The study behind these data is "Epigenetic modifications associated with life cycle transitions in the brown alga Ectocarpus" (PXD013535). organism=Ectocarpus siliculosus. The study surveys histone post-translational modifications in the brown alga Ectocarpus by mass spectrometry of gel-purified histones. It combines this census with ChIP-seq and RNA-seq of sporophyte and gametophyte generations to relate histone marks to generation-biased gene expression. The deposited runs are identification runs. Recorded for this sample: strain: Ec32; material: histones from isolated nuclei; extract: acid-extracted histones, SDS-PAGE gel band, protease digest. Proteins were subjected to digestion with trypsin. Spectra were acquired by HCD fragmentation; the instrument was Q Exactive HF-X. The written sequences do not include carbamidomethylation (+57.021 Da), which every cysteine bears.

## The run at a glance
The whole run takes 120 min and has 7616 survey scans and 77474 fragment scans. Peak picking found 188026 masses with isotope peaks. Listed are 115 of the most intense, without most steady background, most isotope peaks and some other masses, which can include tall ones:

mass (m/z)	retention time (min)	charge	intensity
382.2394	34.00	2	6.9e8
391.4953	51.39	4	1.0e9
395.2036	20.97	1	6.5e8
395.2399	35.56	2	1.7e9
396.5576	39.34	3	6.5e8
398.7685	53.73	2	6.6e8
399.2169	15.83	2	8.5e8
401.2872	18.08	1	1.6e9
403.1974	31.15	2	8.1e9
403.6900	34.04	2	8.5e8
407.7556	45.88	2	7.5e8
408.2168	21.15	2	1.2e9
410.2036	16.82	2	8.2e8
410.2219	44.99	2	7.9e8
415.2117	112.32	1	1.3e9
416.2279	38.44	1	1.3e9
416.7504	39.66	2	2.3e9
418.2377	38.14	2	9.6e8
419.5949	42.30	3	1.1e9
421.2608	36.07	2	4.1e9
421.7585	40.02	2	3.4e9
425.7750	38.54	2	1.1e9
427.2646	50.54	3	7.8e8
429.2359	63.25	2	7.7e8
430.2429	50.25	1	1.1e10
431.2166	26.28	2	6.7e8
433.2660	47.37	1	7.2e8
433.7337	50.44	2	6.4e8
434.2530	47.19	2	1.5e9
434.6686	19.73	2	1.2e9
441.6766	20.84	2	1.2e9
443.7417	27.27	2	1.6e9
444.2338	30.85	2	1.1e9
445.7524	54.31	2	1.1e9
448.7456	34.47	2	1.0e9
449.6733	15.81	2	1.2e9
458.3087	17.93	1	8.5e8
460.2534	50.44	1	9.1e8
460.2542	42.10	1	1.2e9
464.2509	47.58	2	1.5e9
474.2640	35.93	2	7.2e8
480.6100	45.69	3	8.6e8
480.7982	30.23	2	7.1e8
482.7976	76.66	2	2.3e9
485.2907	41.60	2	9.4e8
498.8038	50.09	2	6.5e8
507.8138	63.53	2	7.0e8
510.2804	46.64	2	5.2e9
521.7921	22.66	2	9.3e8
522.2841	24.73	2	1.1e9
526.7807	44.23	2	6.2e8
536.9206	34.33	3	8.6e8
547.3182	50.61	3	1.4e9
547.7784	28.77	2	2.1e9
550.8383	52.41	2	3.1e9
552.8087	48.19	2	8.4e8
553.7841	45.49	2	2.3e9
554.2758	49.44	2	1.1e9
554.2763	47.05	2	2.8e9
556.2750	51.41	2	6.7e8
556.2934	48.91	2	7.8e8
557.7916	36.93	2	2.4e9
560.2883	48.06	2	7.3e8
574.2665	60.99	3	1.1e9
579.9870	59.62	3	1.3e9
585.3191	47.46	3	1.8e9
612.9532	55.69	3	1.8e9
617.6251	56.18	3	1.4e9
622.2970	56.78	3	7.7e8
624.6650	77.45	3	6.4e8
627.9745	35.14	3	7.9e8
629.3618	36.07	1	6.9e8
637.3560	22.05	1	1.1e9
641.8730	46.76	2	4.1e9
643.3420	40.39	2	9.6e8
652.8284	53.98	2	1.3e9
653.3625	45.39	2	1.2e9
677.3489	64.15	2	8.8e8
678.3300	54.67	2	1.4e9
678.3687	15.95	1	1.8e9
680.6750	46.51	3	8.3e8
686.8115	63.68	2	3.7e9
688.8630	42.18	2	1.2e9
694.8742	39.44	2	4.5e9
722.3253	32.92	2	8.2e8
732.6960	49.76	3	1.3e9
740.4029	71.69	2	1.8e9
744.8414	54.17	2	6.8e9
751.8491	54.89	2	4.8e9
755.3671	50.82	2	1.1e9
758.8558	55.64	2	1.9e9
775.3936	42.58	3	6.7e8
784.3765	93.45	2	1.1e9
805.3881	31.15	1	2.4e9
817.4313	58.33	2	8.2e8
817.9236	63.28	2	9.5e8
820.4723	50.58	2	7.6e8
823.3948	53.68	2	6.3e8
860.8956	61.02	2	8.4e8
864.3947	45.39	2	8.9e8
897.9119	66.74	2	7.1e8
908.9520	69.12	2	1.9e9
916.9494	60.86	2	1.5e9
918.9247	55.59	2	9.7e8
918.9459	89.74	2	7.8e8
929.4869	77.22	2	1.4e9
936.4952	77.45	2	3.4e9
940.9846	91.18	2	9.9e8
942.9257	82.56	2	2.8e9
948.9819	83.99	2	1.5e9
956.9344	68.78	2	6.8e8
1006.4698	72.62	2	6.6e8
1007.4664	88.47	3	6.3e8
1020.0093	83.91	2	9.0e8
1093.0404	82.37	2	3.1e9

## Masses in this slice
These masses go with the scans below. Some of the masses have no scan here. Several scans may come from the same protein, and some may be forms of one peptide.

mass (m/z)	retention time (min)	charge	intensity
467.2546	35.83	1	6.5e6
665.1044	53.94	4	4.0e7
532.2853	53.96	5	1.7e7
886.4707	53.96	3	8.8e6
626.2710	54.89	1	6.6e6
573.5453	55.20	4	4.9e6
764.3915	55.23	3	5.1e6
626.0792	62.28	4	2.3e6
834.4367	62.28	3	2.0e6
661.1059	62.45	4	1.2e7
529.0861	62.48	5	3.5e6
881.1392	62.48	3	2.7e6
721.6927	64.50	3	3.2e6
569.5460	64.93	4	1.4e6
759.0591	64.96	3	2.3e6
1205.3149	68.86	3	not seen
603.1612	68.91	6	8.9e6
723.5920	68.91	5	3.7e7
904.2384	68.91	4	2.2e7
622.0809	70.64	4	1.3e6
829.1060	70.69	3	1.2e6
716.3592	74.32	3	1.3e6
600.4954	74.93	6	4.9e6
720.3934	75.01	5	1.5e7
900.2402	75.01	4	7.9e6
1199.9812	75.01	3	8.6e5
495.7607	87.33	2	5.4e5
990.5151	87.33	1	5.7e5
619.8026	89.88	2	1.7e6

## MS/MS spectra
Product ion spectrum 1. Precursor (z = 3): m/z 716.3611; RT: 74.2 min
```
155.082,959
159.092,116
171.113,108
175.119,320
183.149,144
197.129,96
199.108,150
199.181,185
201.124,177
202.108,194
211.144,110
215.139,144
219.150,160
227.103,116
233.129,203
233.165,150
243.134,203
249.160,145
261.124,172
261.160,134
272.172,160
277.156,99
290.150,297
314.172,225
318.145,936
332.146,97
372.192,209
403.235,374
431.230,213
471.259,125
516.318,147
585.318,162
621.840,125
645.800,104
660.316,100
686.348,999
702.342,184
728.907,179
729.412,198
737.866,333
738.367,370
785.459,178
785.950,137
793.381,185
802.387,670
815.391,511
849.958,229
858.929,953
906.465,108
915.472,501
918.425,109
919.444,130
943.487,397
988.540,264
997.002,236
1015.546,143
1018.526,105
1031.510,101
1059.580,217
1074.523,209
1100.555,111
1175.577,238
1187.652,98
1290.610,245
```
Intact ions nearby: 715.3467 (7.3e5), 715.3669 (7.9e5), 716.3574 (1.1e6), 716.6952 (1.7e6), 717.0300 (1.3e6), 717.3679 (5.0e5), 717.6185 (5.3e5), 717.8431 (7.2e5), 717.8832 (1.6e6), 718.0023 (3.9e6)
Ions assigned: 332.146 = y(3) +PTD; 686.348 = y(6) +PTR; 815.391 = y(7) +E; 943.487 = y(8) +K; 1074.523 = y(9) +M; 1175.577 = y(10) +T; 1290.610 = y(11) +D; 645.800 = y(11)++; 702.342 = y(12)++ +L; 737.866 = y(13)++ +A; 802.387 = y(14)++ +E; 858.929 = y(15)++ +L; 915.472 = y(16)++ +L; 997.002 = y(17)++ +Y; 155.082 = b(2) +GP; 318.145 = b(3) +Y; 431.230 = b(4) +L; 793.381 = y(14)-H2O++; 906.465 = y(16)-H2O++; 290.150 = a(3); 403.235 = a(4); 171.113 = internal PT-CO; 199.108 = internal PT; 215.139 = internal LE-CO; 227.103 = internal EP; 233.129 = internal PY-CO; 243.134 = internal LE; 249.160 = internal YL-CO; 261.124 = internal PY; 277.156 = internal YL; 314.172 = internal LEA; 738.367 = y(13)++ isotope
Matches:
1. GPYLLEALDTMKEPTRPTD [99%]

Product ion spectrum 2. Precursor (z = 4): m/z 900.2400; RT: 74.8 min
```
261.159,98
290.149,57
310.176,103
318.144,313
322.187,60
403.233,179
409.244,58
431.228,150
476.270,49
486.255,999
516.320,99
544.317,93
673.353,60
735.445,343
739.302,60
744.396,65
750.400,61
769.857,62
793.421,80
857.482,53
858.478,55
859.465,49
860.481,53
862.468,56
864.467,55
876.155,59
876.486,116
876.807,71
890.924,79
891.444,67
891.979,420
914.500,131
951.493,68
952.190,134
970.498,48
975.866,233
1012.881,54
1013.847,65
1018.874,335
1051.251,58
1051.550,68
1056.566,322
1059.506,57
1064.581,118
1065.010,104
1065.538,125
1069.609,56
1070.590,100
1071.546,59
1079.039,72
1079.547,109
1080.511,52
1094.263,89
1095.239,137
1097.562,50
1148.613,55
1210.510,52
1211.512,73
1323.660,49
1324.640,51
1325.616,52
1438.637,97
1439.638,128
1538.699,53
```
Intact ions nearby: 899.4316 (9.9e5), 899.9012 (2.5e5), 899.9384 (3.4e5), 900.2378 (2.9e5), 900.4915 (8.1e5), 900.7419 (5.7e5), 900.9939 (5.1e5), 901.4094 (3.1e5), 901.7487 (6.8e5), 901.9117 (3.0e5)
Ions assigned: 310.176 = y(2) +YK; 409.244 = y(3) +V; 862.468 = y(7); 735.445 = y(12)++; 876.155 = y(22)+++; 914.500 = y(23)+++ +D; 952.190 = y(24)+++ +L; 975.866 = y(25)+++ +A; 1018.874 = y(26)+++ +E; 1056.566 = y(27)+++ +L; 1094.263 = y(28)+++ +L; 1148.613 = y(29)+++ +Y; 318.144 = b(3) +GPY; 431.228 = b(4) +L; 544.317 = b(5) +L; 673.353 = b(6) +E; 744.396 = b(7) +A; 857.482 = b(8) +L; 290.149 = a(3); 403.233 = a(4); 516.320 = a(5); 858.478 = b(8) isotope; 876.486 = y(22)+++ isotope
Matches:
1. GPYLLEALDTMKEPTRPTDKPLRLPLQDVYK [90%]

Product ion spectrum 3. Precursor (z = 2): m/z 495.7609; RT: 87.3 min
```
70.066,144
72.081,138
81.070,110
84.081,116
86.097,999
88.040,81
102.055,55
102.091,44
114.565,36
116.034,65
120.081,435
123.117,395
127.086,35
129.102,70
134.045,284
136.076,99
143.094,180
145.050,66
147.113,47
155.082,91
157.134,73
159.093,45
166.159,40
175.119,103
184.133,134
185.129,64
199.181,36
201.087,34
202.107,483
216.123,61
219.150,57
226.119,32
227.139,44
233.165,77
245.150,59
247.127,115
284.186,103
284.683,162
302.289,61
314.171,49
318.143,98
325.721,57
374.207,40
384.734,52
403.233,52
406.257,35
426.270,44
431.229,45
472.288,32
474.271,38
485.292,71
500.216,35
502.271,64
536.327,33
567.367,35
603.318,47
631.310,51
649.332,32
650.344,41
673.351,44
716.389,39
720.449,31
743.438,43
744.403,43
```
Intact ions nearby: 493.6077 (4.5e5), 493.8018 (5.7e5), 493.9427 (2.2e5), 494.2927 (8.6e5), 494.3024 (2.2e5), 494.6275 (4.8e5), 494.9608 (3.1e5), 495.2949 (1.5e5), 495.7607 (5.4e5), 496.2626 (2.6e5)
Against scan 1, this peptide measures about 1156.55 Da lighter. The peaks in common include that scan's b(2), b(3) and b(4).
Ions assigned: 134.045 = y(1) +D; 247.127 = y(2) +L; 155.082 = b(2) +GP; 318.143 = b(3) +Y; 431.229 = b(4) +L; 673.351 = b(6) +LE; 744.403 = b(7) +A; 116.034 = y(1)-H2O; 127.086 = a(2); 403.233 = a(4); 314.171 = internal LEA; 374.207 = internal PYL; 70.066 = imm. P; 86.097 = imm. L/I; 88.040 = imm. D; 102.055 = imm. E; 136.076 = imm. Y
Matches:
1. GPYLLEALD [98%]

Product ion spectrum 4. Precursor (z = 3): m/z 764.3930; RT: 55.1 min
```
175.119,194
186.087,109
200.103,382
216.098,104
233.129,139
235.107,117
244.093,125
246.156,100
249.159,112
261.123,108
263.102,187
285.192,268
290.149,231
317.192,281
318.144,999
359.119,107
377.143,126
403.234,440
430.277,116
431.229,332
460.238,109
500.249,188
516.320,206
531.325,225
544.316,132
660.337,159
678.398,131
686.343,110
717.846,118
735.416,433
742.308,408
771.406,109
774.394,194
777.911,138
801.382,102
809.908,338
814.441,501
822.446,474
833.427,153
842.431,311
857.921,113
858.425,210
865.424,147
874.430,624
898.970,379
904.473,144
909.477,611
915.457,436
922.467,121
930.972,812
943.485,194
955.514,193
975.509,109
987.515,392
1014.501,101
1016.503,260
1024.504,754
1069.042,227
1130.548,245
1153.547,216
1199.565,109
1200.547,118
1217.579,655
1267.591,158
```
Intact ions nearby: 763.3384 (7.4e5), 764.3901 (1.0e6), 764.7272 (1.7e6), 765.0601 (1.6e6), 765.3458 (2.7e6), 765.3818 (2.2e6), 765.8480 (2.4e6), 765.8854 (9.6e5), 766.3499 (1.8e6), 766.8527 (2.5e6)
Compared with scan 1, this peptide measures about 144.10 Da heavier. The peaks in common include that scan's b(3) and b(4). Moved by the same mass, divided by the ion's charge: scan 1's y(11)++ to 717.846 (y(12)++ here), y(12)++ to 774.394 (y(13)++ here), y(13)++ to 809.908 (y(14)++ here), y(14)++ to 874.430 (y(15)++ here), y(15)++ to 930.972 (y(16)++ here).
Ions assigned: 460.238 = y(4); 814.441 = y(7) +PTR; 943.485 = y(8) +E; 660.337 = y(11)++ +TM(+15.99)K; 717.846 = y(12)++ +D; 774.394 = y(13)++ +L; 809.908 = y(14)++ +A; 874.430 = y(15)++ +E; 930.972 = y(16)++ +L; 987.515 = y(17)++ +L; 1069.042 = y(18)++ +Y; 318.144 = b(3) +GPY; 431.229 = b(4) +L; 544.316 = b(5) +L; 777.911 = y(14)-CH4SO++; 842.431 = y(15)-CH4SO++; 865.424 = y(15)-H2O++; 898.970 = y(16)-CH4SO++; 922.467 = y(16)-NH3++; 955.514 = y(17)-CH4SO++; 290.149 = a(3); 403.234 = a(4); 516.320 = a(5)
Matches:
1. GPYLLEALDTM(+15.99)KEPTRPTDK [99%]

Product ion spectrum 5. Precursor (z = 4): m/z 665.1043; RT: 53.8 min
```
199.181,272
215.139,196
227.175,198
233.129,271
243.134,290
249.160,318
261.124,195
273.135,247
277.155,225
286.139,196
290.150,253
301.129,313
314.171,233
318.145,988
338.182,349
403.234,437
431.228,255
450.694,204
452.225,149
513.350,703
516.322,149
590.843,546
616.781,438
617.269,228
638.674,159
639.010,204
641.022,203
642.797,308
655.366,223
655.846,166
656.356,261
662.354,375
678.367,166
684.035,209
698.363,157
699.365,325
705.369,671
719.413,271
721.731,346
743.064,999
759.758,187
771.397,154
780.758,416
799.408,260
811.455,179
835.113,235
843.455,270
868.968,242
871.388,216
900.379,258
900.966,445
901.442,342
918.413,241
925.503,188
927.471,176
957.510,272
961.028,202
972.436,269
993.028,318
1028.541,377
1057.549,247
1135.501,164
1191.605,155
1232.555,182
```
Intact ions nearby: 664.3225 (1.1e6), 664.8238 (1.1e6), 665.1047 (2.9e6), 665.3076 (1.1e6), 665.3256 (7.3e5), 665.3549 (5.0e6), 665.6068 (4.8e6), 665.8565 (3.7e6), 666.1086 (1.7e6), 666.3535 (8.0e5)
Relative to scan 4, this peptide measures about 366.23 Da heavier. The peaks in common include that scan's b(3) and b(4). Shifted by that mass, divided by the ion's charge: that scan's y(11)++ to 843.455 (y(14)++ here), y(12)++ to 900.966 (y(15)++ here), y(13)++ to 957.510 (y(16)++ here), y(14)++ to 993.028 (y(17)++ here), y(15)++ to 1057.549 (y(18)++ here).
Ions assigned: 513.350 = y(4); 590.843 = y(10)++; 655.366 = y(11)++ +E; 719.413 = y(12)++ +K; 843.455 = y(14)++ +TM(+15.99); 900.966 = y(15)++ +D; 957.510 = y(16)++ +L; 638.674 = y(16)+++; 993.028 = y(17)++ +A; 662.354 = y(17)+++; 1057.549 = y(18)++ +E; 705.369 = y(18)+++; 743.064 = y(19)+++ +L; 780.758 = y(20)+++ +L; 835.113 = y(21)+++ +Y; 318.145 = b(3) +GPY; 431.228 = b(4) +L; 811.455 = y(14)-CH4SO++; 868.968 = y(15)-CH4SO++; 961.028 = y(17)-CH4SO++; 290.150 = a(3); 403.234 = a(4); 199.181 = internal LL-CO; 215.139 = internal LE-CO; 227.175 = internal LL; 233.129 = internal PY-CO; 243.134 = internal LE; 249.160 = internal YL-CO; 261.124 = internal PY; 277.155 = internal YL; 314.171 = internal LEA; 639.010 = y(16)+++ isotope
Matches:
1. GPYLLEALDTM(+15.99)KEPTRPTDKPLR [99%]

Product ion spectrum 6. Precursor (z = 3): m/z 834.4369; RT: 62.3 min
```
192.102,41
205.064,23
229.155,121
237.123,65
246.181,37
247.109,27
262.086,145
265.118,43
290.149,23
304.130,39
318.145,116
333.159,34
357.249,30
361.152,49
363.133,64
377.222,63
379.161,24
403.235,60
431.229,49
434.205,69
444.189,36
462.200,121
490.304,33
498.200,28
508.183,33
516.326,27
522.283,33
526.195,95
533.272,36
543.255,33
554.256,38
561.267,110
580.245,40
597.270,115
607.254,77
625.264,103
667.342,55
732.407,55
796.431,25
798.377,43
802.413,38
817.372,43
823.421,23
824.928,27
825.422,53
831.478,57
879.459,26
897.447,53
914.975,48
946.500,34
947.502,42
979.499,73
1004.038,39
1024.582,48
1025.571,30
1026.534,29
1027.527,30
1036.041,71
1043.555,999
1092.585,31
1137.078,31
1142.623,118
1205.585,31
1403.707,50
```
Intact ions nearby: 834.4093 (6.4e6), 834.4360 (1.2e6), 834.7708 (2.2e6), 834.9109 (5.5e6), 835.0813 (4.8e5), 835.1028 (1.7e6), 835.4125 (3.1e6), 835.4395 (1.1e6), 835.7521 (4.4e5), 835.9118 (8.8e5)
Against scan 5, this peptide measures about 156.10 Da lighter. Shared peaks include that scan's b(3) and b(4). Moved by the same mass, divided by the ion's charge: scan 5's y(4) to 357.249 (y(3) here), y(16)++ to 879.459 (y(15)++ here), y(17)++ to 914.975 (y(16)++ here), y(18)++ to 979.499 (y(17)++ here).
Ions assigned: 229.155 = y(2) +PL; 357.249 = y(3) +K; 1024.582 = y(9); 879.459 = y(15)++; 914.975 = y(16)++ +A; 979.499 = y(17)++ +E; 1036.041 = y(18)++ +L; 1092.585 = y(19)++ +L; 318.145 = b(3) +GPY; 431.229 = b(4) +L; 1137.078 = b(20)++; 947.502 = y(17)-CH4SO++; 1004.038 = y(18)-CH4SO++; 1027.527 = y(18)-NH3++; 290.149 = a(3); 403.235 = a(4)
Matches:
1. GPYLLEALDTM(+15.99)KEPTRPTDKPL [90%]

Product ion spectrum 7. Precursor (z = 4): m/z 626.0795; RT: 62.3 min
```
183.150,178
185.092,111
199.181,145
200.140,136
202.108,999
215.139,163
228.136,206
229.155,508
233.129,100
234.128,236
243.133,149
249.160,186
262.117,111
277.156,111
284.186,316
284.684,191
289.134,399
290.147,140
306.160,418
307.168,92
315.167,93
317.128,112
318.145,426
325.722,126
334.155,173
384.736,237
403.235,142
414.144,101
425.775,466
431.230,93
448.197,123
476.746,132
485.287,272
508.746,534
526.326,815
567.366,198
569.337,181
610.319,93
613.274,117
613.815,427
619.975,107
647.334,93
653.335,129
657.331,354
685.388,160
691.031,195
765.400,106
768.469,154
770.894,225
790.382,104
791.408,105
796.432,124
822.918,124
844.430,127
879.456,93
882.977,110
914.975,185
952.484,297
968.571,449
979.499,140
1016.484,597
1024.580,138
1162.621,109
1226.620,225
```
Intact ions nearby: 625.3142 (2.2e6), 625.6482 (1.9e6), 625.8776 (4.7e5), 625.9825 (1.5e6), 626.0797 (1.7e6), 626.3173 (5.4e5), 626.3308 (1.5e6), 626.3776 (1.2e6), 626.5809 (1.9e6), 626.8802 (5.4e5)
The same neutral mass as scan 6, in a different charge state and at about the same time. Shared peaks include that scan's b(3), b(4), y(2), y(9), y(15)++, y(16)++ and y(17)++.
Ions assigned: 229.155 = y(2) +PL; 1024.580 = y(9); 765.400 = y(13)++; 822.918 = y(14)++ +D; 879.456 = y(15)++ +L; 914.975 = y(16)++ +A; 610.319 = y(16)+++; 979.499 = y(17)++ +E; 653.335 = y(17)+++; 691.031 = y(18)+++ +L; 318.145 = b(3) +GPY; 431.230 = b(4) +L; 882.977 = y(16)-CH4SO++; 290.147 = a(3); 403.235 = a(4)
Matches:
1. GPYLLEALDTM(+15.99)KEPTRPTDKPL [90%]

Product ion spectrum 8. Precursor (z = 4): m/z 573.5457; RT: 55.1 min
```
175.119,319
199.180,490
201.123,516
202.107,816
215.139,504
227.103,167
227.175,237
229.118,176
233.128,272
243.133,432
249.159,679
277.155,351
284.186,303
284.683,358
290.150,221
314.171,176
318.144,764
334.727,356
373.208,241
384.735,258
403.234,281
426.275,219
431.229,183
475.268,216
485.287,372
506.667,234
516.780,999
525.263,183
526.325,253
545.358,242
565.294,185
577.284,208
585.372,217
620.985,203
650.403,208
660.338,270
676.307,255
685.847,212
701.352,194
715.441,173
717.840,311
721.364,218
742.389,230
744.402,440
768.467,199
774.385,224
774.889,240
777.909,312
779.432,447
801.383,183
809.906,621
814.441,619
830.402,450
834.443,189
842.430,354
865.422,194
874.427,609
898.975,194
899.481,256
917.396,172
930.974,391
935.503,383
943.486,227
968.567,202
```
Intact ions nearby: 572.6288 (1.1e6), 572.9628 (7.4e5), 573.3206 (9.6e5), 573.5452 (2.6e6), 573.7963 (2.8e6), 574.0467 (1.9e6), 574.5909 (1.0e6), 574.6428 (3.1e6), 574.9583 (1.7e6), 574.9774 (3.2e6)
Same neutral mass as scan 4, in a different charge state and at about the same time. Shared peaks include scan 4's y(7), y(8), y(11)++, y(12)++, y(13)++, y(14)++, y(15)++ and y(16)++.
Ions assigned: 814.441 = y(7); 943.486 = y(8) +E; 660.338 = y(11)++ +TM(+15.99)K; 717.840 = y(12)++ +D; 774.385 = y(13)++ +L; 809.906 = y(14)++ +A; 874.427 = y(15)++ +E; 930.974 = y(16)++ +L; 620.985 = y(16)+++; 318.144 = b(3) +GPY; 431.229 = b(4) +L; 744.402 = b(7) +LEA; 685.847 = y(12)-CH4SO++; 742.389 = y(13)-CH4SO++; 777.909 = y(14)-CH4SO++; 801.383 = y(14)-NH3++; 842.430 = y(15)-CH4SO++; 865.422 = y(15)-H2O++; 898.975 = y(16)-CH4SO++; 290.150 = a(3); 403.234 = a(4); 314.171 = internal LEA; 774.889 = y(13)++ isotope; 899.481 = y(16)-CH4SO++ isotope
Matches:
1. GPYLLEALDTM(+15.99)KEPTRPTDK [90%]

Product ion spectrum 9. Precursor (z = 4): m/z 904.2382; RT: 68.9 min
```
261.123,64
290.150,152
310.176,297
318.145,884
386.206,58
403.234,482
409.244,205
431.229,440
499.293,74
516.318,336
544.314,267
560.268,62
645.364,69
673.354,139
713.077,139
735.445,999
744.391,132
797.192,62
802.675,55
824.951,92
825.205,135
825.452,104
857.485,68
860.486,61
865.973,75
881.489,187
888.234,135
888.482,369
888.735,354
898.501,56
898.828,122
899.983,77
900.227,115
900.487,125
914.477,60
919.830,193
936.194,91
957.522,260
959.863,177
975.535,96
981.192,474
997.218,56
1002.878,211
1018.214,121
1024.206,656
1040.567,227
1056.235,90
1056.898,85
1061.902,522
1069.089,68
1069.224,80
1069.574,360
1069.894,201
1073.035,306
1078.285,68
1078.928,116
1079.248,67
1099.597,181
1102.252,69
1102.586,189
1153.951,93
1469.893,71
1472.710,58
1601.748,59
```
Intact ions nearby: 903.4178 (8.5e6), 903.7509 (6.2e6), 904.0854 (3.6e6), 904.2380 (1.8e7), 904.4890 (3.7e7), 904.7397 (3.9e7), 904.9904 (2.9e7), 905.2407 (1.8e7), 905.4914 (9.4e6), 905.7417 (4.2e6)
Against scan 2, the neutral mass is about 15.99 Da heavier. The peaks in common include scan 2's b(4), b(5), b(6), b(7), b(8), y(2), y(3) and y(12)++. Moved by the same mass, divided by the ion's charge: scan 2's y(22)+++ to 881.489, y(23)+++ to 919.830, y(24)+++ to 957.522, y(25)+++ to 981.192, y(26)+++ to 1024.206.
Ions assigned: 310.176 = y(2) +YK; 409.244 = y(3) +V; 975.535 = y(8); 1469.893 = y(12); 735.445 = y(12)++; 1069.089 = y(18)++; 713.077 = y(18)+++; 881.489 = y(22)+++; 919.830 = y(23)+++ +D; 957.522 = y(24)+++ +L; 981.192 = y(25)+++ +A; 1024.206 = y(26)+++ +E; 1061.902 = y(27)+++ +L; 1099.597 = y(28)+++ +L; 824.951 = y(28)++++; 1153.951 = y(29)+++ +Y; 318.145 = b(3) +GPY; 431.229 = b(4) +L; 544.314 = b(5) +L; 673.354 = b(6) +E; 744.391 = b(7) +A; 857.485 = b(8) +L; 1073.035 = b(19)++; 1069.224 = b(28)+++; 1102.252 = b(29)+++ +V; 290.150 = a(3); 403.234 = a(4); 516.318 = a(5); 645.364 = a(6); 888.234 = p-CH4SO++++; 899.983 = p-NH3++++; 261.123 = internal PY; 825.205 = y(28)++++ isotope; 825.452 = y(28)++++ 2nd isotope; 888.482 = p-CH4SO++++ isotope; 888.735 = p-CH4SO++++ 2nd isotope; 900.227 = p-NH3++++ isotope; 1102.586 = b(29)+++ isotope
Matches:
1. GPYLLEALDTM(+15.99)KEPTRPTDKPLRLPLQDVYK [90%]

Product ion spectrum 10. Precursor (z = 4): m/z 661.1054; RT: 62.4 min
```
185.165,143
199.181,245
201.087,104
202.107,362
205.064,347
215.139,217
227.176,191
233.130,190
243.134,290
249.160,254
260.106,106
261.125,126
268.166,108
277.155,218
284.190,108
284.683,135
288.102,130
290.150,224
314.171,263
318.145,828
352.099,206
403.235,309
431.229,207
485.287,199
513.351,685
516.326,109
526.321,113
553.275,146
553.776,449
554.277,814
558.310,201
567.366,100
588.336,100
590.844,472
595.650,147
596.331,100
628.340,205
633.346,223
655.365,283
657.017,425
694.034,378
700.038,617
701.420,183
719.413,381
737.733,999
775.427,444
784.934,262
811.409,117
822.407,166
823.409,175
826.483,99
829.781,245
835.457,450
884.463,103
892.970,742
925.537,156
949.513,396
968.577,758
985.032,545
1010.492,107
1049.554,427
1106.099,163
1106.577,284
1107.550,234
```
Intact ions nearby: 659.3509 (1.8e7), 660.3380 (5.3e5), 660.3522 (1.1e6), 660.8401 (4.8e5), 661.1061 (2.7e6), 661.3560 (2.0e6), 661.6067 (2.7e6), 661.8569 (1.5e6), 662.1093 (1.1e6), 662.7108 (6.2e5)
Against scan 5, the neutral mass is about 16.00 Da lighter. Shared peaks include that scan's b(3), b(4), y(4), y(10)++, y(11)++ and y(12)++. Moved by the same mass, divided by the ion's charge: that scan's y(14)++ to 835.457, y(15)++ to 892.970, y(16)++ to 949.513, y(16)+++ to 633.346, y(17)++ to 985.032.
Ions assigned: 513.351 = y(4); 826.483 = y(7) +PTD; 590.844 = y(10)++ +PTR; 655.365 = y(11)++ +E; 719.413 = y(12)++ +K; 784.934 = y(13)++ +M; 835.457 = y(14)++ +T; 892.970 = y(15)++ +D; 595.650 = y(15)+++; 949.513 = y(16)++ +L; 633.346 = y(16)+++; 985.032 = y(17)++ +A; 1049.554 = y(18)++ +E; 700.038 = y(18)+++; 1106.099 = y(19)++ +L; 737.733 = y(19)+++; 775.427 = y(20)+++ +L; 829.781 = y(21)+++ +Y; 318.145 = b(3) +GPY; 431.229 = b(4) +L; 884.463 = y(15)-NH3++; 290.150 = a(3); 403.235 = a(4); 199.181 = internal LL-CO; 201.087 = internal EA; 215.139 = internal LE-CO; 227.176 = internal LL; 233.130 = internal PY-CO; 243.134 = internal LE; 249.160 = internal YL-CO; 261.125 = internal PY; 277.155 = internal YL; 314.171 = internal LEA
Matches:
1. GPYLLEALDTMKEPTRPTDKPLR [99%]

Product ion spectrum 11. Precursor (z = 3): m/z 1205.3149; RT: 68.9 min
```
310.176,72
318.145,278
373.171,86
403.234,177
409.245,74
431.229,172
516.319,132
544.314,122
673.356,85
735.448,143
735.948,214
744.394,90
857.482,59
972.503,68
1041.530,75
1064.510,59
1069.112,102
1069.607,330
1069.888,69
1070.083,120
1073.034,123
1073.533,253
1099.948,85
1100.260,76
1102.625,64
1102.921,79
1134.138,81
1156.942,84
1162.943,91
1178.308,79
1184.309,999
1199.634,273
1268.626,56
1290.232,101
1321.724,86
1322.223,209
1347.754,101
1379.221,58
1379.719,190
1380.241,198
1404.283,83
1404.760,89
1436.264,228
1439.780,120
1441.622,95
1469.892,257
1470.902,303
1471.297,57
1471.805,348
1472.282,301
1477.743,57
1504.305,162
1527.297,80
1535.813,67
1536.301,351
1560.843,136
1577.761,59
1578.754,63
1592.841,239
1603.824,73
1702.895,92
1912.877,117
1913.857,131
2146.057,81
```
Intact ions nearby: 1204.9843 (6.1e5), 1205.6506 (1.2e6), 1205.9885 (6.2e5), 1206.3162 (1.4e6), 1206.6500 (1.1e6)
Same neutral mass as scan 9, at another charge and at about the same time. The peaks in common include that scan's b(7), b(8), b(19)++, y(2), y(3), y(12), y(12)++ and y(18)++.
Ions assigned: 310.176 = y(2) +YK; 409.245 = y(3) +V; 1469.892 = y(12); 735.448 = y(12)++; 1069.112 = y(18)++; 1321.724 = y(22)++; 1471.297 = y(25)++ +ALD; 1535.813 = y(26)++ +E; 318.145 = b(3) +GPY; 431.229 = b(4) +L; 544.314 = b(5) +L; 673.356 = b(6) +E; 744.394 = b(7) +A; 857.482 = b(8) +L; 972.503 = b(9) +D; 1073.034 = b(19)++; 1527.297 = y(26)-NH3++; 1064.510 = b(19)-NH3++; 403.234 = a(4); 516.319 = a(5); 1199.634 = p-NH3+++; 735.948 = y(12)++ isotope; 1073.533 = b(19)++ isotope; 1322.223 = y(22)++ isotope; 1470.902 = y(12) isotope
Matches:
1. GPYLLEALDTM(+15.99)KEPTRPTDKPLRLPLQDVYK [90%]

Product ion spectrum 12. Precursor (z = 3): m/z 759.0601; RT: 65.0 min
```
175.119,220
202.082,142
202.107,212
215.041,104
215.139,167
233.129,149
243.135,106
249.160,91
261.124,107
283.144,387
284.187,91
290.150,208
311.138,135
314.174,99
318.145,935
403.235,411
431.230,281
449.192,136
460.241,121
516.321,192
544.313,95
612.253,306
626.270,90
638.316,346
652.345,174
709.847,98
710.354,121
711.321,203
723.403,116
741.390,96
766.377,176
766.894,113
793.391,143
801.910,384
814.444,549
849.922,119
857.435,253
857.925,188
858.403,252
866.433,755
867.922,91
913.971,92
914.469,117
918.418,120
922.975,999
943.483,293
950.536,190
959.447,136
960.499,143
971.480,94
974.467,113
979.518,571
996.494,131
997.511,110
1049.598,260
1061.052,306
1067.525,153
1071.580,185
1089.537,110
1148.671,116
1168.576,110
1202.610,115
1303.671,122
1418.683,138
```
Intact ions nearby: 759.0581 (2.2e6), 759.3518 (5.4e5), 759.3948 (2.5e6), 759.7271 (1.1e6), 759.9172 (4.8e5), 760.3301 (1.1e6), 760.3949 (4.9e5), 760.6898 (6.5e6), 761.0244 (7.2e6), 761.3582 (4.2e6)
Against scan 8, the neutral mass is about 16.00 Da lighter. Recurring here: scan 8's b(3), b(4), y(7) and y(8). Moved by the same mass, divided by the ion's charge: that scan's y(11)++ to 652.345, y(12)++ to 709.847, y(14)++ to 801.910, y(15)++ to 866.433, y(16)++ to 922.975.
Ions assigned: 460.241 = y(4); 814.444 = y(7) +PTR; 943.483 = y(8) +E; 1071.580 = y(9) +K; 1202.610 = y(10) +M; 1303.671 = y(11) +T; 652.345 = y(11)++; 1418.683 = y(12) +D; 709.847 = y(12)++; 801.910 = y(14)++ +AL; 866.433 = y(15)++ +E; 922.975 = y(16)++ +L; 979.518 = y(17)++ +L; 1061.052 = y(18)++ +Y; 318.145 = b(3) +GPY; 431.230 = b(4) +L; 544.313 = b(5) +L; 793.391 = y(14)-NH3++; 857.435 = y(15)-H2O++; 857.925 = y(15)-NH3++; 913.971 = y(16)-H2O++; 914.469 = y(16)-NH3++; 290.150 = a(3); 403.235 = a(4); 516.321 = a(5); 215.139 = internal LE-CO; 233.129 = internal PY-CO; 243.135 = internal LE; 261.124 = internal PY; 314.174 = internal LEA; 710.354 = y(12)++ isotope
Matches:
1. GPYLLEALDTMKEPTRPTDK [99%]

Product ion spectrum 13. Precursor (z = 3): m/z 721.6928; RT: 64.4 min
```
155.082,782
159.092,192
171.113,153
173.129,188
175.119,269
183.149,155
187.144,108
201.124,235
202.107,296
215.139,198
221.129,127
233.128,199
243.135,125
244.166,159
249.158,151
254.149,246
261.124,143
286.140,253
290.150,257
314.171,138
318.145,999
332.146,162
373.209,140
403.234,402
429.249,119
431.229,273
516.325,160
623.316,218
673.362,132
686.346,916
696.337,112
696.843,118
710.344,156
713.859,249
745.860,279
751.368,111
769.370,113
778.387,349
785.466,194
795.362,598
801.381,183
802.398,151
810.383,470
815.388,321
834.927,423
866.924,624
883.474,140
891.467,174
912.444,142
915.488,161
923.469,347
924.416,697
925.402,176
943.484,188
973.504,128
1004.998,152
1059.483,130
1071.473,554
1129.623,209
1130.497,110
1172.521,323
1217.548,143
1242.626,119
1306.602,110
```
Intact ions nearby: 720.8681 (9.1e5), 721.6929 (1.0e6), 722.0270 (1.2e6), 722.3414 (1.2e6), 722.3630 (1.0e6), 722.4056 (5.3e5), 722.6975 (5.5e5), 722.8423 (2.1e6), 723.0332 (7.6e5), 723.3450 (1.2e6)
Compared with scan 1, this peptide measures about 16.00 Da heavier. Recurring here: scan 1's b(2), b(3), b(4), y(3), y(6), y(7) and y(8). Shifted by that mass, divided by the ion's charge: scan 1's y(11) to 1306.602, y(12)++ to 710.344, y(13)++ to 745.860, y(14)++ to 810.383, y(15)++ to 866.924.
Ions assigned: 332.146 = y(3) +PTD; 686.346 = y(6) +PTR; 815.388 = y(7) +E; 943.484 = y(8) +K; 1306.602 = y(11) +DTM(+15.99); 710.344 = y(12)++ +L; 745.860 = y(13)++ +A; 810.383 = y(14)++ +E; 866.924 = y(15)++ +L; 923.469 = y(16)++ +L; 1004.998 = y(17)++ +Y; 155.082 = b(2) +GP; 318.145 = b(3) +Y; 431.229 = b(4) +L; 713.859 = y(13)-CH4SO++; 778.387 = y(14)-CH4SO++; 801.381 = y(14)-H2O++; 834.927 = y(15)-CH4SO++; 891.467 = y(16)-CH4SO++; 290.150 = a(3); 403.234 = a(4); 215.139 = internal LE-CO; 233.128 = internal PY-CO; 243.135 = internal LE; 261.124 = internal PY; 314.171 = internal LEA
Matches:
1. GPYLLEALDTM(+15.99)KEPTRPTD [99%]

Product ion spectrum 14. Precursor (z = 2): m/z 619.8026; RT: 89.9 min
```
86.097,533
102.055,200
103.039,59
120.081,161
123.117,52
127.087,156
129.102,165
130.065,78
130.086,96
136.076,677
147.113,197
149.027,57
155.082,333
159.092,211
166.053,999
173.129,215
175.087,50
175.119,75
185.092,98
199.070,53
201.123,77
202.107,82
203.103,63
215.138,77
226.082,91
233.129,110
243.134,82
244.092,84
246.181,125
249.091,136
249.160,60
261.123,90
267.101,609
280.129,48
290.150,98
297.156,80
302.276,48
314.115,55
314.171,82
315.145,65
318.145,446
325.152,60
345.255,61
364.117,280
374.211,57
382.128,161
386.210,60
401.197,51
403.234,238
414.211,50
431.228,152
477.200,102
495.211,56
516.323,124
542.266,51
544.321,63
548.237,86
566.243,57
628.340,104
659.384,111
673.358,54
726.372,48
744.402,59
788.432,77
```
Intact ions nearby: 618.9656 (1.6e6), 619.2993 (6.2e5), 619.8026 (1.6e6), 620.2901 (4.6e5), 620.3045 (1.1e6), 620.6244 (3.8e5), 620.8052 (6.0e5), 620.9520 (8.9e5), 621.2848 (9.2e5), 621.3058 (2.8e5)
Compared with scan 13, this peptide measures about 924.47 Da lighter. Shared peaks include scan 13's b(2), b(3) and b(4). Moved by the same mass: that scan's y(11) to 382.128 (y(3) here).
Ions assigned: 166.053 = y(1) +M(+15.99); 267.101 = y(2) +T; 382.128 = y(3) +D; 495.211 = y(4) +L; 155.082 = b(2) +GP; 318.145 = b(3) +Y; 431.228 = b(4) +L; 673.358 = b(6) +LE; 203.103 = y(2)-CH4SO; 249.091 = y(2)-H2O; 364.117 = y(3)-H2O; 477.200 = y(4)-H2O; 548.237 = y(5)-H2O; 127.087 = a(2); 290.150 = a(3); 403.234 = a(4); 215.138 = internal LE-CO; 233.129 = internal PY-CO; 243.134 = internal LE; 261.123 = internal PY; 314.171 = internal LEA; 86.097 = imm. L/I; 102.055 = imm. E; 136.076 = imm. Y
Matches:
1. GPYLLEALDTM(+15.99) [99%]

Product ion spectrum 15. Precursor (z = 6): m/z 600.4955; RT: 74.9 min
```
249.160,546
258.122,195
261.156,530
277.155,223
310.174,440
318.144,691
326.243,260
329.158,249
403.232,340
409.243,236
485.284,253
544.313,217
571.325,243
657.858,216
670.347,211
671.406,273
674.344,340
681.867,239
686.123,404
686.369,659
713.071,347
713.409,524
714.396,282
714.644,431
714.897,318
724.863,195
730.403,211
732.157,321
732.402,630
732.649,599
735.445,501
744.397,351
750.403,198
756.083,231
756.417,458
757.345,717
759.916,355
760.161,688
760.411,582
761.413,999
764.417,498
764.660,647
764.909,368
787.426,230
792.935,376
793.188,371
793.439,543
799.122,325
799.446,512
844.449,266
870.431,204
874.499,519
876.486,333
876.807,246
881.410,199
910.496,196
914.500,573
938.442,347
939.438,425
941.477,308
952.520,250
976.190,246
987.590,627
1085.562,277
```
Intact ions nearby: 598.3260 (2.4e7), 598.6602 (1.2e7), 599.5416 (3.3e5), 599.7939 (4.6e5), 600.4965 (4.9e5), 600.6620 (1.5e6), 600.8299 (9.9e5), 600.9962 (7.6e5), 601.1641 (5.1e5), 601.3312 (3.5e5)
Same neutral mass as scan 2, in a different charge state and at about the same time. The peaks in common include that scan's b(3), b(5), b(7), y(2), y(3), y(12)++ and y(23)+++.
Ions assigned: 310.174 = y(2) +YK; 409.243 = y(3) +V; 671.406 = y(11)++; 735.445 = y(12)++ +K; 713.071 = y(18)+++; 756.083 = y(19)+++ +E; 914.500 = y(23)+++; 318.144 = b(3) +GPY; 544.313 = b(5) +LL; 744.397 = b(7) +EA; 844.449 = y(7)-H2O; 713.409 = y(18)+++ isotope; 756.417 = y(19)+++ isotope
Matches:
1. GPYLLEALDTMKEPTRPTDKPLRLPLQDVYK [90%]

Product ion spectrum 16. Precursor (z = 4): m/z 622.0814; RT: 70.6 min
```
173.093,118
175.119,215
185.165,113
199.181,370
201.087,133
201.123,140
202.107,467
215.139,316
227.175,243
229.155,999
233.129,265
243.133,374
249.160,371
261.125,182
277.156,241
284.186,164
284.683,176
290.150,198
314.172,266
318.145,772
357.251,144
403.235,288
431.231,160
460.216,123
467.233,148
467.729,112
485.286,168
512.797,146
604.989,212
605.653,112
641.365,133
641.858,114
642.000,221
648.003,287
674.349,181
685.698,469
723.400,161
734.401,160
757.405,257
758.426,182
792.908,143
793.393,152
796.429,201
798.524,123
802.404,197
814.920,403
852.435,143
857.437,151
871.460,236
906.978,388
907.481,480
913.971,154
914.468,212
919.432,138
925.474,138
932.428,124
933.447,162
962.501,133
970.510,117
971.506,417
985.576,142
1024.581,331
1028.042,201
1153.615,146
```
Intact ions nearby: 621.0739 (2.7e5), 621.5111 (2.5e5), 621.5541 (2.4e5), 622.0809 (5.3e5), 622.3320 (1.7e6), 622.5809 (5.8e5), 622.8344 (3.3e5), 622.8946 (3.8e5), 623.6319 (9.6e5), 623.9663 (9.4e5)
Against scan 6, this peptide measures about 15.99 Da lighter. Shared peaks include that scan's b(3), b(4), y(2), y(3) and y(9). Moved by the same mass, divided by the ion's charge: that scan's y(15)++ to 871.460, y(16)++ to 906.978, y(17)++ to 971.506, y(18)++ to 1028.042.
Ions assigned: 229.155 = y(2) +PL; 357.251 = y(3) +K; 1024.581 = y(9); 512.797 = y(9)++; 1153.615 = y(10) +E; 641.365 = y(11)++ +K; 757.405 = y(13)++ +TM; 814.920 = y(14)++ +D; 871.460 = y(15)++ +L; 906.978 = y(16)++ +A; 604.989 = y(16)+++; 971.506 = y(17)++ +E; 648.003 = y(17)+++; 1028.042 = y(18)++ +L; 685.698 = y(18)+++; 723.400 = y(19)+++ +L; 318.145 = b(3) +GPY; 431.231 = b(4) +L; 962.501 = y(17)-H2O++; 290.150 = a(3); 403.235 = a(4); 173.093 = internal EA-CO; 199.181 = internal LL-CO; 201.087 = internal EA; 215.139 = internal LE-CO; 227.175 = internal LL; 233.129 = internal PY-CO; 243.133 = internal LE; 249.160 = internal YL-CO; 261.125 = internal PY; 277.156 = internal YL; 314.172 = internal LEA; 907.481 = y(16)++ isotope
Matches:
1. GPYLLEALDTMKEPTRPTDKPL [99%]

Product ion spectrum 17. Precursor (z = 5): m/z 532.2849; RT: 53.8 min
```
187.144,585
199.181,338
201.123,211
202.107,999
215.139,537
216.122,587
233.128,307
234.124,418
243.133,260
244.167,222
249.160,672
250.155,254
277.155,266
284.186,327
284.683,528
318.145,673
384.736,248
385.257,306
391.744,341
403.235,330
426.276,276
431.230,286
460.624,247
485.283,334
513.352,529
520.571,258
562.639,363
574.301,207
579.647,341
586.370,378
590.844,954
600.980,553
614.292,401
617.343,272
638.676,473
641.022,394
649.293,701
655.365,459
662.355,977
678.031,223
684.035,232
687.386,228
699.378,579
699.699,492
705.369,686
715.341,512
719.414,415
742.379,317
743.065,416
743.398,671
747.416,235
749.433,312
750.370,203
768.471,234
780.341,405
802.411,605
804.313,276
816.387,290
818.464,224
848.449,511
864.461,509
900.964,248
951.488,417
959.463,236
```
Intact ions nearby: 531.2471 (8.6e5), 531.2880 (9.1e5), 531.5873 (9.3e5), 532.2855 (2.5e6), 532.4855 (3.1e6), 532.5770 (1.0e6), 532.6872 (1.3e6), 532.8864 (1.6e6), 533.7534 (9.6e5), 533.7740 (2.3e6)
The same neutral mass as scan 5, at another charge and at about the same time. Shared peaks include that scan's y(10)++, y(11)++, y(12)++, y(15)++, y(16)+++, y(17)+++, y(18)+++ and y(19)+++.
Ions assigned: 385.257 = y(3) +PLR; 513.352 = y(4) +K; 590.844 = y(10)++; 655.365 = y(11)++ +E; 719.414 = y(12)++ +K; 562.639 = y(14)+++ +TM(+15.99); 900.964 = y(15)++ +D; 600.980 = y(15)+++; 638.676 = y(16)+++ +L; 662.355 = y(17)+++ +A; 705.369 = y(18)+++ +E; 743.065 = y(19)+++ +L; 318.145 = b(3) +GPY; 431.230 = b(4) +L; 403.235 = a(4); 743.398 = y(19)+++ isotope
Matches:
1. GPYLLEALDTM(+15.99)KEPTRPTDKPLR [99%]
Likely co-fragmented peptide: LSDYGLQLR/2 at m/z 532.79, with 201.123 = b(2); 586.370 = y(5); 749.433 = y(6); 864.461 = y(7); 951.488 = y(8)

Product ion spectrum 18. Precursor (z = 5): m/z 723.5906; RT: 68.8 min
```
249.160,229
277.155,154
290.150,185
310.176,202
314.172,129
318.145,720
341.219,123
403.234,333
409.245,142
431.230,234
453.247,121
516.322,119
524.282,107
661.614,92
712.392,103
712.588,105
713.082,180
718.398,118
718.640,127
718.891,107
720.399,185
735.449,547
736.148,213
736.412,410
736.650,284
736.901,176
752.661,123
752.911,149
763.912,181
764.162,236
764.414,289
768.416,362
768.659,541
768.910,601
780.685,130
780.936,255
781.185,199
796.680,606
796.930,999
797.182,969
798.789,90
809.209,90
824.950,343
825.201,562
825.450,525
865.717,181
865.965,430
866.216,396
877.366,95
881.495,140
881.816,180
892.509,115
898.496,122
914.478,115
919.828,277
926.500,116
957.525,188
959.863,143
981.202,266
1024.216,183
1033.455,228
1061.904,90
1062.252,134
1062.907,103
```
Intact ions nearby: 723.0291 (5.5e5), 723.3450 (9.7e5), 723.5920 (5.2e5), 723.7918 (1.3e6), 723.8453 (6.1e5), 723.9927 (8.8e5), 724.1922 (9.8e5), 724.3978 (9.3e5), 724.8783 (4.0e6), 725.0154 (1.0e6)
Same neutral mass as scan 11, in a different charge state and at about the same time. Recurring here: that scan's b(3), b(4), y(2), y(3) and y(12)++.
Ions assigned: 310.176 = y(2) +YK; 409.245 = y(3) +V; 735.449 = y(12)++; 713.082 = y(18)+++; 798.789 = y(20)+++ +KE; 881.495 = y(22)+++ +TM(+15.99); 919.828 = y(23)+++ +D; 957.525 = y(24)+++ +L; 981.202 = y(25)+++ +A; 1024.216 = y(26)+++ +E; 1061.904 = y(27)+++ +L; 318.145 = b(3) +GPY; 431.230 = b(4) +L; 290.150 = a(3); 403.234 = a(4); 314.172 = internal LEA
Matches:
1. GPYLLEALDTM(+15.99)KEPTRPTDKPLRLPLQDVYK [90%]

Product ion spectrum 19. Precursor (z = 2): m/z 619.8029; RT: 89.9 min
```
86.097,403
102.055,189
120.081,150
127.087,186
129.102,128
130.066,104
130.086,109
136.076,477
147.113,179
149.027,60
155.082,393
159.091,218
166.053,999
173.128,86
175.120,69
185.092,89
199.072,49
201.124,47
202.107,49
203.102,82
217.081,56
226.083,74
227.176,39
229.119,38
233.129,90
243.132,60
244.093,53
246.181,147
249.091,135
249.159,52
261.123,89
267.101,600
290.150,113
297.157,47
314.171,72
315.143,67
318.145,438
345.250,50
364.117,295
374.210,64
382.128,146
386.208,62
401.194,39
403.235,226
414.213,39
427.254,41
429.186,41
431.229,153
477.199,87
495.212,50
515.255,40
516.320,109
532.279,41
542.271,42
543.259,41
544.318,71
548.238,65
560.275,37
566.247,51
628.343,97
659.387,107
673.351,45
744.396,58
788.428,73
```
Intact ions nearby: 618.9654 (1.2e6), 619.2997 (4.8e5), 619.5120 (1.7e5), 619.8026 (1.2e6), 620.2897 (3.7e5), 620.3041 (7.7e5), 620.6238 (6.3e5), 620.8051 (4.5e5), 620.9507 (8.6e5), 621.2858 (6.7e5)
The same precursor as scan 14 and at about the same time. The peaks in common include that scan's b(2), b(3), b(4), b(6), y(1), y(2), y(3) and y(4).
Ions assigned: 166.053 = y(1) +M(+15.99); 267.101 = y(2) +T; 382.128 = y(3) +D; 495.212 = y(4) +L; 566.247 = y(5) +A; 155.082 = b(2) +GP; 318.145 = b(3) +Y; 431.229 = b(4) +L; 544.318 = b(5) +L; 673.351 = b(6) +E; 744.396 = b(7) +A; 203.102 = y(2)-CH4SO; 249.091 = y(2)-H2O; 364.117 = y(3)-H2O; 477.199 = y(4)-H2O; 548.238 = y(5)-H2O; 127.087 = a(2); 290.150 = a(3); 403.235 = a(4); 516.320 = a(5); 199.072 = internal DT-H2O; 201.124 = internal LD-CO; 217.081 = internal DT; 227.176 = internal LL; 229.119 = internal LD; 233.129 = internal PY-CO; 243.132 = internal LE; 261.123 = internal PY; 314.171 = internal LEA; 374.210 = internal PYL; 427.254 = internal LLEA; 86.097 = imm. L/I; 102.055 = imm. E; 136.076 = imm. Y
Matches:
1. GPYLLEALDTM(+15.99) [99%]

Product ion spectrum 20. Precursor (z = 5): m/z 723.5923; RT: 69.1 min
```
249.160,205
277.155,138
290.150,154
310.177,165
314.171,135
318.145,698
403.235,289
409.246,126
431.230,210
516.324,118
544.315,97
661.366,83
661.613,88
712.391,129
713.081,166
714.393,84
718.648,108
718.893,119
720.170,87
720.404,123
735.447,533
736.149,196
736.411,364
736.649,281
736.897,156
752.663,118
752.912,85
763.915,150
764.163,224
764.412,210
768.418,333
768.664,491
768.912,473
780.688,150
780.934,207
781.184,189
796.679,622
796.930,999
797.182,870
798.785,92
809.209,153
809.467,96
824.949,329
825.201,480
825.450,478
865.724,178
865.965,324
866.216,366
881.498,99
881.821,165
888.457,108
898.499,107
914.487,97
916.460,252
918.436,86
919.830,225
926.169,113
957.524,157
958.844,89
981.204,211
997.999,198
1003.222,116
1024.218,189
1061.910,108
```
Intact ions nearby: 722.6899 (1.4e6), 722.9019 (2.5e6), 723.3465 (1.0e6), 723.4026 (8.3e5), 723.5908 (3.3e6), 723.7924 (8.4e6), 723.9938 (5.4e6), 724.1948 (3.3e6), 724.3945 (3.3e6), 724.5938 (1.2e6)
The same neutral mass as scan 9, at another charge and at about the same time. Shared peaks include that scan's y(3), y(12)++, y(18)+++, y(23)+++, y(24)+++, y(25)+++, y(26)+++ and y(27)+++.
Ions assigned: 310.177 = y(2) +YK; 409.246 = y(3) +V; 735.447 = y(12)++; 713.081 = y(18)+++; 798.785 = y(20)+++ +KE; 919.830 = y(23)+++ +DTM(+15.99); 957.524 = y(24)+++ +L; 981.204 = y(25)+++ +A; 1024.218 = y(26)+++ +E; 1061.910 = y(27)+++ +L; 318.145 = b(3) +GPY; 431.230 = b(4) +L; 544.315 = b(5) +L; 916.460 = b(16)++; 290.150 = a(3); 403.235 = a(4); 314.171 = internal LEA
Matches:
1. GPYLLEALDTM(+15.99)KEPTRPTDKPLRLPLQDVYK [90%]

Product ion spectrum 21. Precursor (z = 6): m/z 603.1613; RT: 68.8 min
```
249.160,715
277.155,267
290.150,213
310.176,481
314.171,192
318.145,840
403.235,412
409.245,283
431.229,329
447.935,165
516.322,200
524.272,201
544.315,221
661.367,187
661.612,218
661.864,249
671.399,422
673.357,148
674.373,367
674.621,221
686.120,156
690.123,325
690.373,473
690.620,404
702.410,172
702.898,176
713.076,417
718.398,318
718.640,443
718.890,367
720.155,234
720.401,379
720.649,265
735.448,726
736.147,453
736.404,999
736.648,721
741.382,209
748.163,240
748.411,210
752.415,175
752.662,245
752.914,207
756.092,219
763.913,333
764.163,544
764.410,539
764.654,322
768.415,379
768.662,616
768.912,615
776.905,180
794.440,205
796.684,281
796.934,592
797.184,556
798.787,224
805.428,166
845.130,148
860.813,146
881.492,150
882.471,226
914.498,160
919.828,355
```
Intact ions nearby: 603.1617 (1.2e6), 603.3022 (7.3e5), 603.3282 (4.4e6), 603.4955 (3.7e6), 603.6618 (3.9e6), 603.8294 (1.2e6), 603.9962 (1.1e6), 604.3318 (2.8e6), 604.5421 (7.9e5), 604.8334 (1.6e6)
Same neutral mass as scan 9, at another charge and at about the same time. The peaks in common include scan 9's b(5), b(6), y(2), y(3), y(12)++, y(18)+++, y(22)+++ and y(23)+++.
Ions assigned: 310.176 = y(2) +YK; 409.245 = y(3) +V; 524.272 = y(4) +D; 671.399 = y(11)++; 447.935 = y(11)+++; 735.448 = y(12)++ +K; 713.076 = y(18)+++; 756.092 = y(19)+++ +E; 798.787 = y(20)+++ +K; 881.492 = y(22)+++ +TM(+15.99); 919.828 = y(23)+++ +D; 318.145 = b(3) +GPY; 431.229 = b(4) +L; 544.315 = b(5) +L; 673.357 = b(6) +E; 290.150 = a(3); 403.235 = a(4); 516.322 = a(5); 314.171 = internal LEA
Matches:
1. GPYLLEALDTM(+15.99)KEPTRPTDKPLRLPLQDVYK [90%]

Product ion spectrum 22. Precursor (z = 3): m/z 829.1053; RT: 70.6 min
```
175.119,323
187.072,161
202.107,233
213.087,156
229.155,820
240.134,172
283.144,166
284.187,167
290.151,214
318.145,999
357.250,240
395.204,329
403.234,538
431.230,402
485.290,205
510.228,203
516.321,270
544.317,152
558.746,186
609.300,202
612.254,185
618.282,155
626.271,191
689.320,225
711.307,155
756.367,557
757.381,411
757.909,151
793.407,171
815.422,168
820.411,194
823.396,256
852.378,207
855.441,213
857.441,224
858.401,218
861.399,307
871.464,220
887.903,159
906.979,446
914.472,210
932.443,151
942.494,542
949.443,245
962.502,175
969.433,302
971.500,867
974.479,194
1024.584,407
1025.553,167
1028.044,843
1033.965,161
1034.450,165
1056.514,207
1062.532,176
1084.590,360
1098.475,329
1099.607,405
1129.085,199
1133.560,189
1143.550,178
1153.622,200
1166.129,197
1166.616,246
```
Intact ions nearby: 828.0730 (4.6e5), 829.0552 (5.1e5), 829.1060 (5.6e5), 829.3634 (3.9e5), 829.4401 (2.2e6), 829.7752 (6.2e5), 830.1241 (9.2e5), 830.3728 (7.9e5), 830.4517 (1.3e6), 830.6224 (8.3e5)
The same neutral mass as scan 16, at another charge and at about the same time. Recurring here: scan 16's y(2), y(3), y(9), y(10), y(15)++, y(16)++, y(17)++ and y(18)++.
Ions assigned: 229.155 = y(2) +PL; 357.250 = y(3) +K; 1024.584 = y(9); 1153.622 = y(10) +E; 871.464 = y(15)++; 906.979 = y(16)++ +A; 971.500 = y(17)++ +E; 1028.044 = y(18)++ +L; 1084.590 = y(19)++ +L; 1166.129 = y(20)++ +Y; 318.145 = b(3) +GPY; 431.230 = b(4) +L; 544.317 = b(5) +L; 1129.085 = b(20)++; 962.502 = y(17)-H2O++; 1056.514 = b(19)-NH3++; 290.151 = a(3); 403.234 = a(4); 516.321 = a(5)
Matches:
1. GPYLLEALDTMKEPTRPTDKPL [90%]

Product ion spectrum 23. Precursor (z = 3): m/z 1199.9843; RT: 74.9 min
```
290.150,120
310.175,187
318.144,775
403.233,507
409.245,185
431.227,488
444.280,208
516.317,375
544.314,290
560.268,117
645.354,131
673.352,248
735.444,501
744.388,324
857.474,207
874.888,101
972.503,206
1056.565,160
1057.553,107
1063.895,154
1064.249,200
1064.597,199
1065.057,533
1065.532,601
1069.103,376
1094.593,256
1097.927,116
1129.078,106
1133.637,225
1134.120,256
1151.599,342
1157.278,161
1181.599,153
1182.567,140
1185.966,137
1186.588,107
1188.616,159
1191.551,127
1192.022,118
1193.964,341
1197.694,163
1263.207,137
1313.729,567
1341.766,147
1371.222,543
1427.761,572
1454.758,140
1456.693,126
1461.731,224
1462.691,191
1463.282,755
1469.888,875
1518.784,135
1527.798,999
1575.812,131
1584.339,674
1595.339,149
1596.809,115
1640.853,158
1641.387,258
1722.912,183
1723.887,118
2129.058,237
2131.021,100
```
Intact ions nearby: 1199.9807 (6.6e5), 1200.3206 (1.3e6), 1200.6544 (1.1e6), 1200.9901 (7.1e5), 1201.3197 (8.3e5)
The same neutral mass as scan 2, in a different charge state and at about the same time. The peaks in common include scan 2's b(4), b(5), b(6), b(7), b(8), y(2), y(3) and y(12)++.
Ions assigned: 310.175 = y(2) +YK; 409.245 = y(3) +V; 1341.766 = y(11); 1469.888 = y(12) +K; 735.444 = y(12)++; 1069.103 = y(18)++; 1133.637 = y(19)++ +E; 1197.694 = y(20)++ +K; 1263.207 = y(21)++ +M; 1313.729 = y(22)++ +T; 1371.222 = y(23)++ +D; 1427.761 = y(24)++ +L; 1463.282 = y(25)++ +A; 1527.798 = y(26)++ +E; 1584.339 = y(27)++ +L; 318.144 = b(3) +GPY; 431.227 = b(4) +L; 544.314 = b(5) +L; 673.352 = b(6) +E; 744.388 = b(7) +A; 857.474 = b(8) +L; 972.503 = b(9) +D; 1461.731 = b(13); 2129.058 = b(19); 1129.078 = b(20)++ +K; 1595.339 = b(28)++; 1454.758 = y(25)-NH3++; 1518.784 = y(26)-H2O++; 1186.588 = b(11)-H2O; 290.150 = a(3); 403.233 = a(4); 516.317 = a(5); 645.354 = a(6); 1193.964 = p-H2O+++
Matches:
1. GPYLLEALDTMKEPTRPTDKPLRLPLQDVYK [99%]

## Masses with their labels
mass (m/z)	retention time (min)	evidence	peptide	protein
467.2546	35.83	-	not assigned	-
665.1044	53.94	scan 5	GPYLLEALDTM(+15.99)KEPTRPTDKPLR	EEF1A2
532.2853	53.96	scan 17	GPYLLEALDTM(+15.99)KEPTRPTDKPLR	EEF1A2
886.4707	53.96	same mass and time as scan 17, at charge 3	GPYLLEALDTM(+15.99)KEPTRPTDKPLR	EEF1A2
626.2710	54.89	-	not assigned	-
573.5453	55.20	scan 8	GPYLLEALDTM(+15.99)KEPTRPTDK	EEF1A2
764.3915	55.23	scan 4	GPYLLEALDTM(+15.99)KEPTRPTDK	EEF1A2
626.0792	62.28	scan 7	GPYLLEALDTM(+15.99)KEPTRPTDKPL	EEF1A2
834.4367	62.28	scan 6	GPYLLEALDTM(+15.99)KEPTRPTDKPL	EEF1A2
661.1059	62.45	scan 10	GPYLLEALDTMKEPTRPTDKPLR	EEF1A2
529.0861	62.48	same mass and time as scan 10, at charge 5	GPYLLEALDTMKEPTRPTDKPLR	EEF1A2
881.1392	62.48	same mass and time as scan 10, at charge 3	GPYLLEALDTMKEPTRPTDKPLR	EEF1A2
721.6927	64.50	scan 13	GPYLLEALDTM(+15.99)KEPTRPTD	EEF1A2
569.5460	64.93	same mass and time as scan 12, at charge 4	GPYLLEALDTMKEPTRPTDK	EEF1A2
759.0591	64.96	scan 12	GPYLLEALDTMKEPTRPTDK	EEF1A2
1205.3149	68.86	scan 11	GPYLLEALDTM(+15.99)KEPTRPTDKPLRLPLQDVYK	EEF1A2
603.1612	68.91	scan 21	GPYLLEALDTM(+15.99)KEPTRPTDKPLRLPLQDVYK	EEF1A2
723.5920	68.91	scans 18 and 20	GPYLLEALDTM(+15.99)KEPTRPTDKPLRLPLQDVYK	EEF1A2
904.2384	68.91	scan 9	GPYLLEALDTM(+15.99)KEPTRPTDKPLRLPLQDVYK	EEF1A2
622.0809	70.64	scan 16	GPYLLEALDTMKEPTRPTDKPL	EEF1A2
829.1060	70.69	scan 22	GPYLLEALDTMKEPTRPTDKPL	EEF1A2
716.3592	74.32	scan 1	GPYLLEALDTMKEPTRPTD	EEF1A2
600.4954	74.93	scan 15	GPYLLEALDTMKEPTRPTDKPLRLPLQDVYK	EEF1A2
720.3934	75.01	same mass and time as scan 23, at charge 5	GPYLLEALDTMKEPTRPTDKPLRLPLQDVYK	EEF1A2
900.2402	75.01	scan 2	GPYLLEALDTMKEPTRPTDKPLRLPLQDVYK	EEF1A2
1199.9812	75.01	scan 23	GPYLLEALDTMKEPTRPTDKPLRLPLQDVYK	EEF1A2
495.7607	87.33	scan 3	GPYLLEALD	EEF1A2
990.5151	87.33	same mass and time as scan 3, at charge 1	GPYLLEALD	EEF1A2
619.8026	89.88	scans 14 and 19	GPYLLEALDTM(+15.99)	EEF1A2

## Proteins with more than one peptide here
- Scans 1, 2, 3, 4, 5, 6, 7, 8, 9, 10, 11, 12, 13, 14, 15, 16, 17, 18, 19, 20, 21, 22 and 23: 7 peptides of Elongation factor 1-alpha (EEF1A2, D7FZS6). These scans cover residues 213-243 of its 440 residues.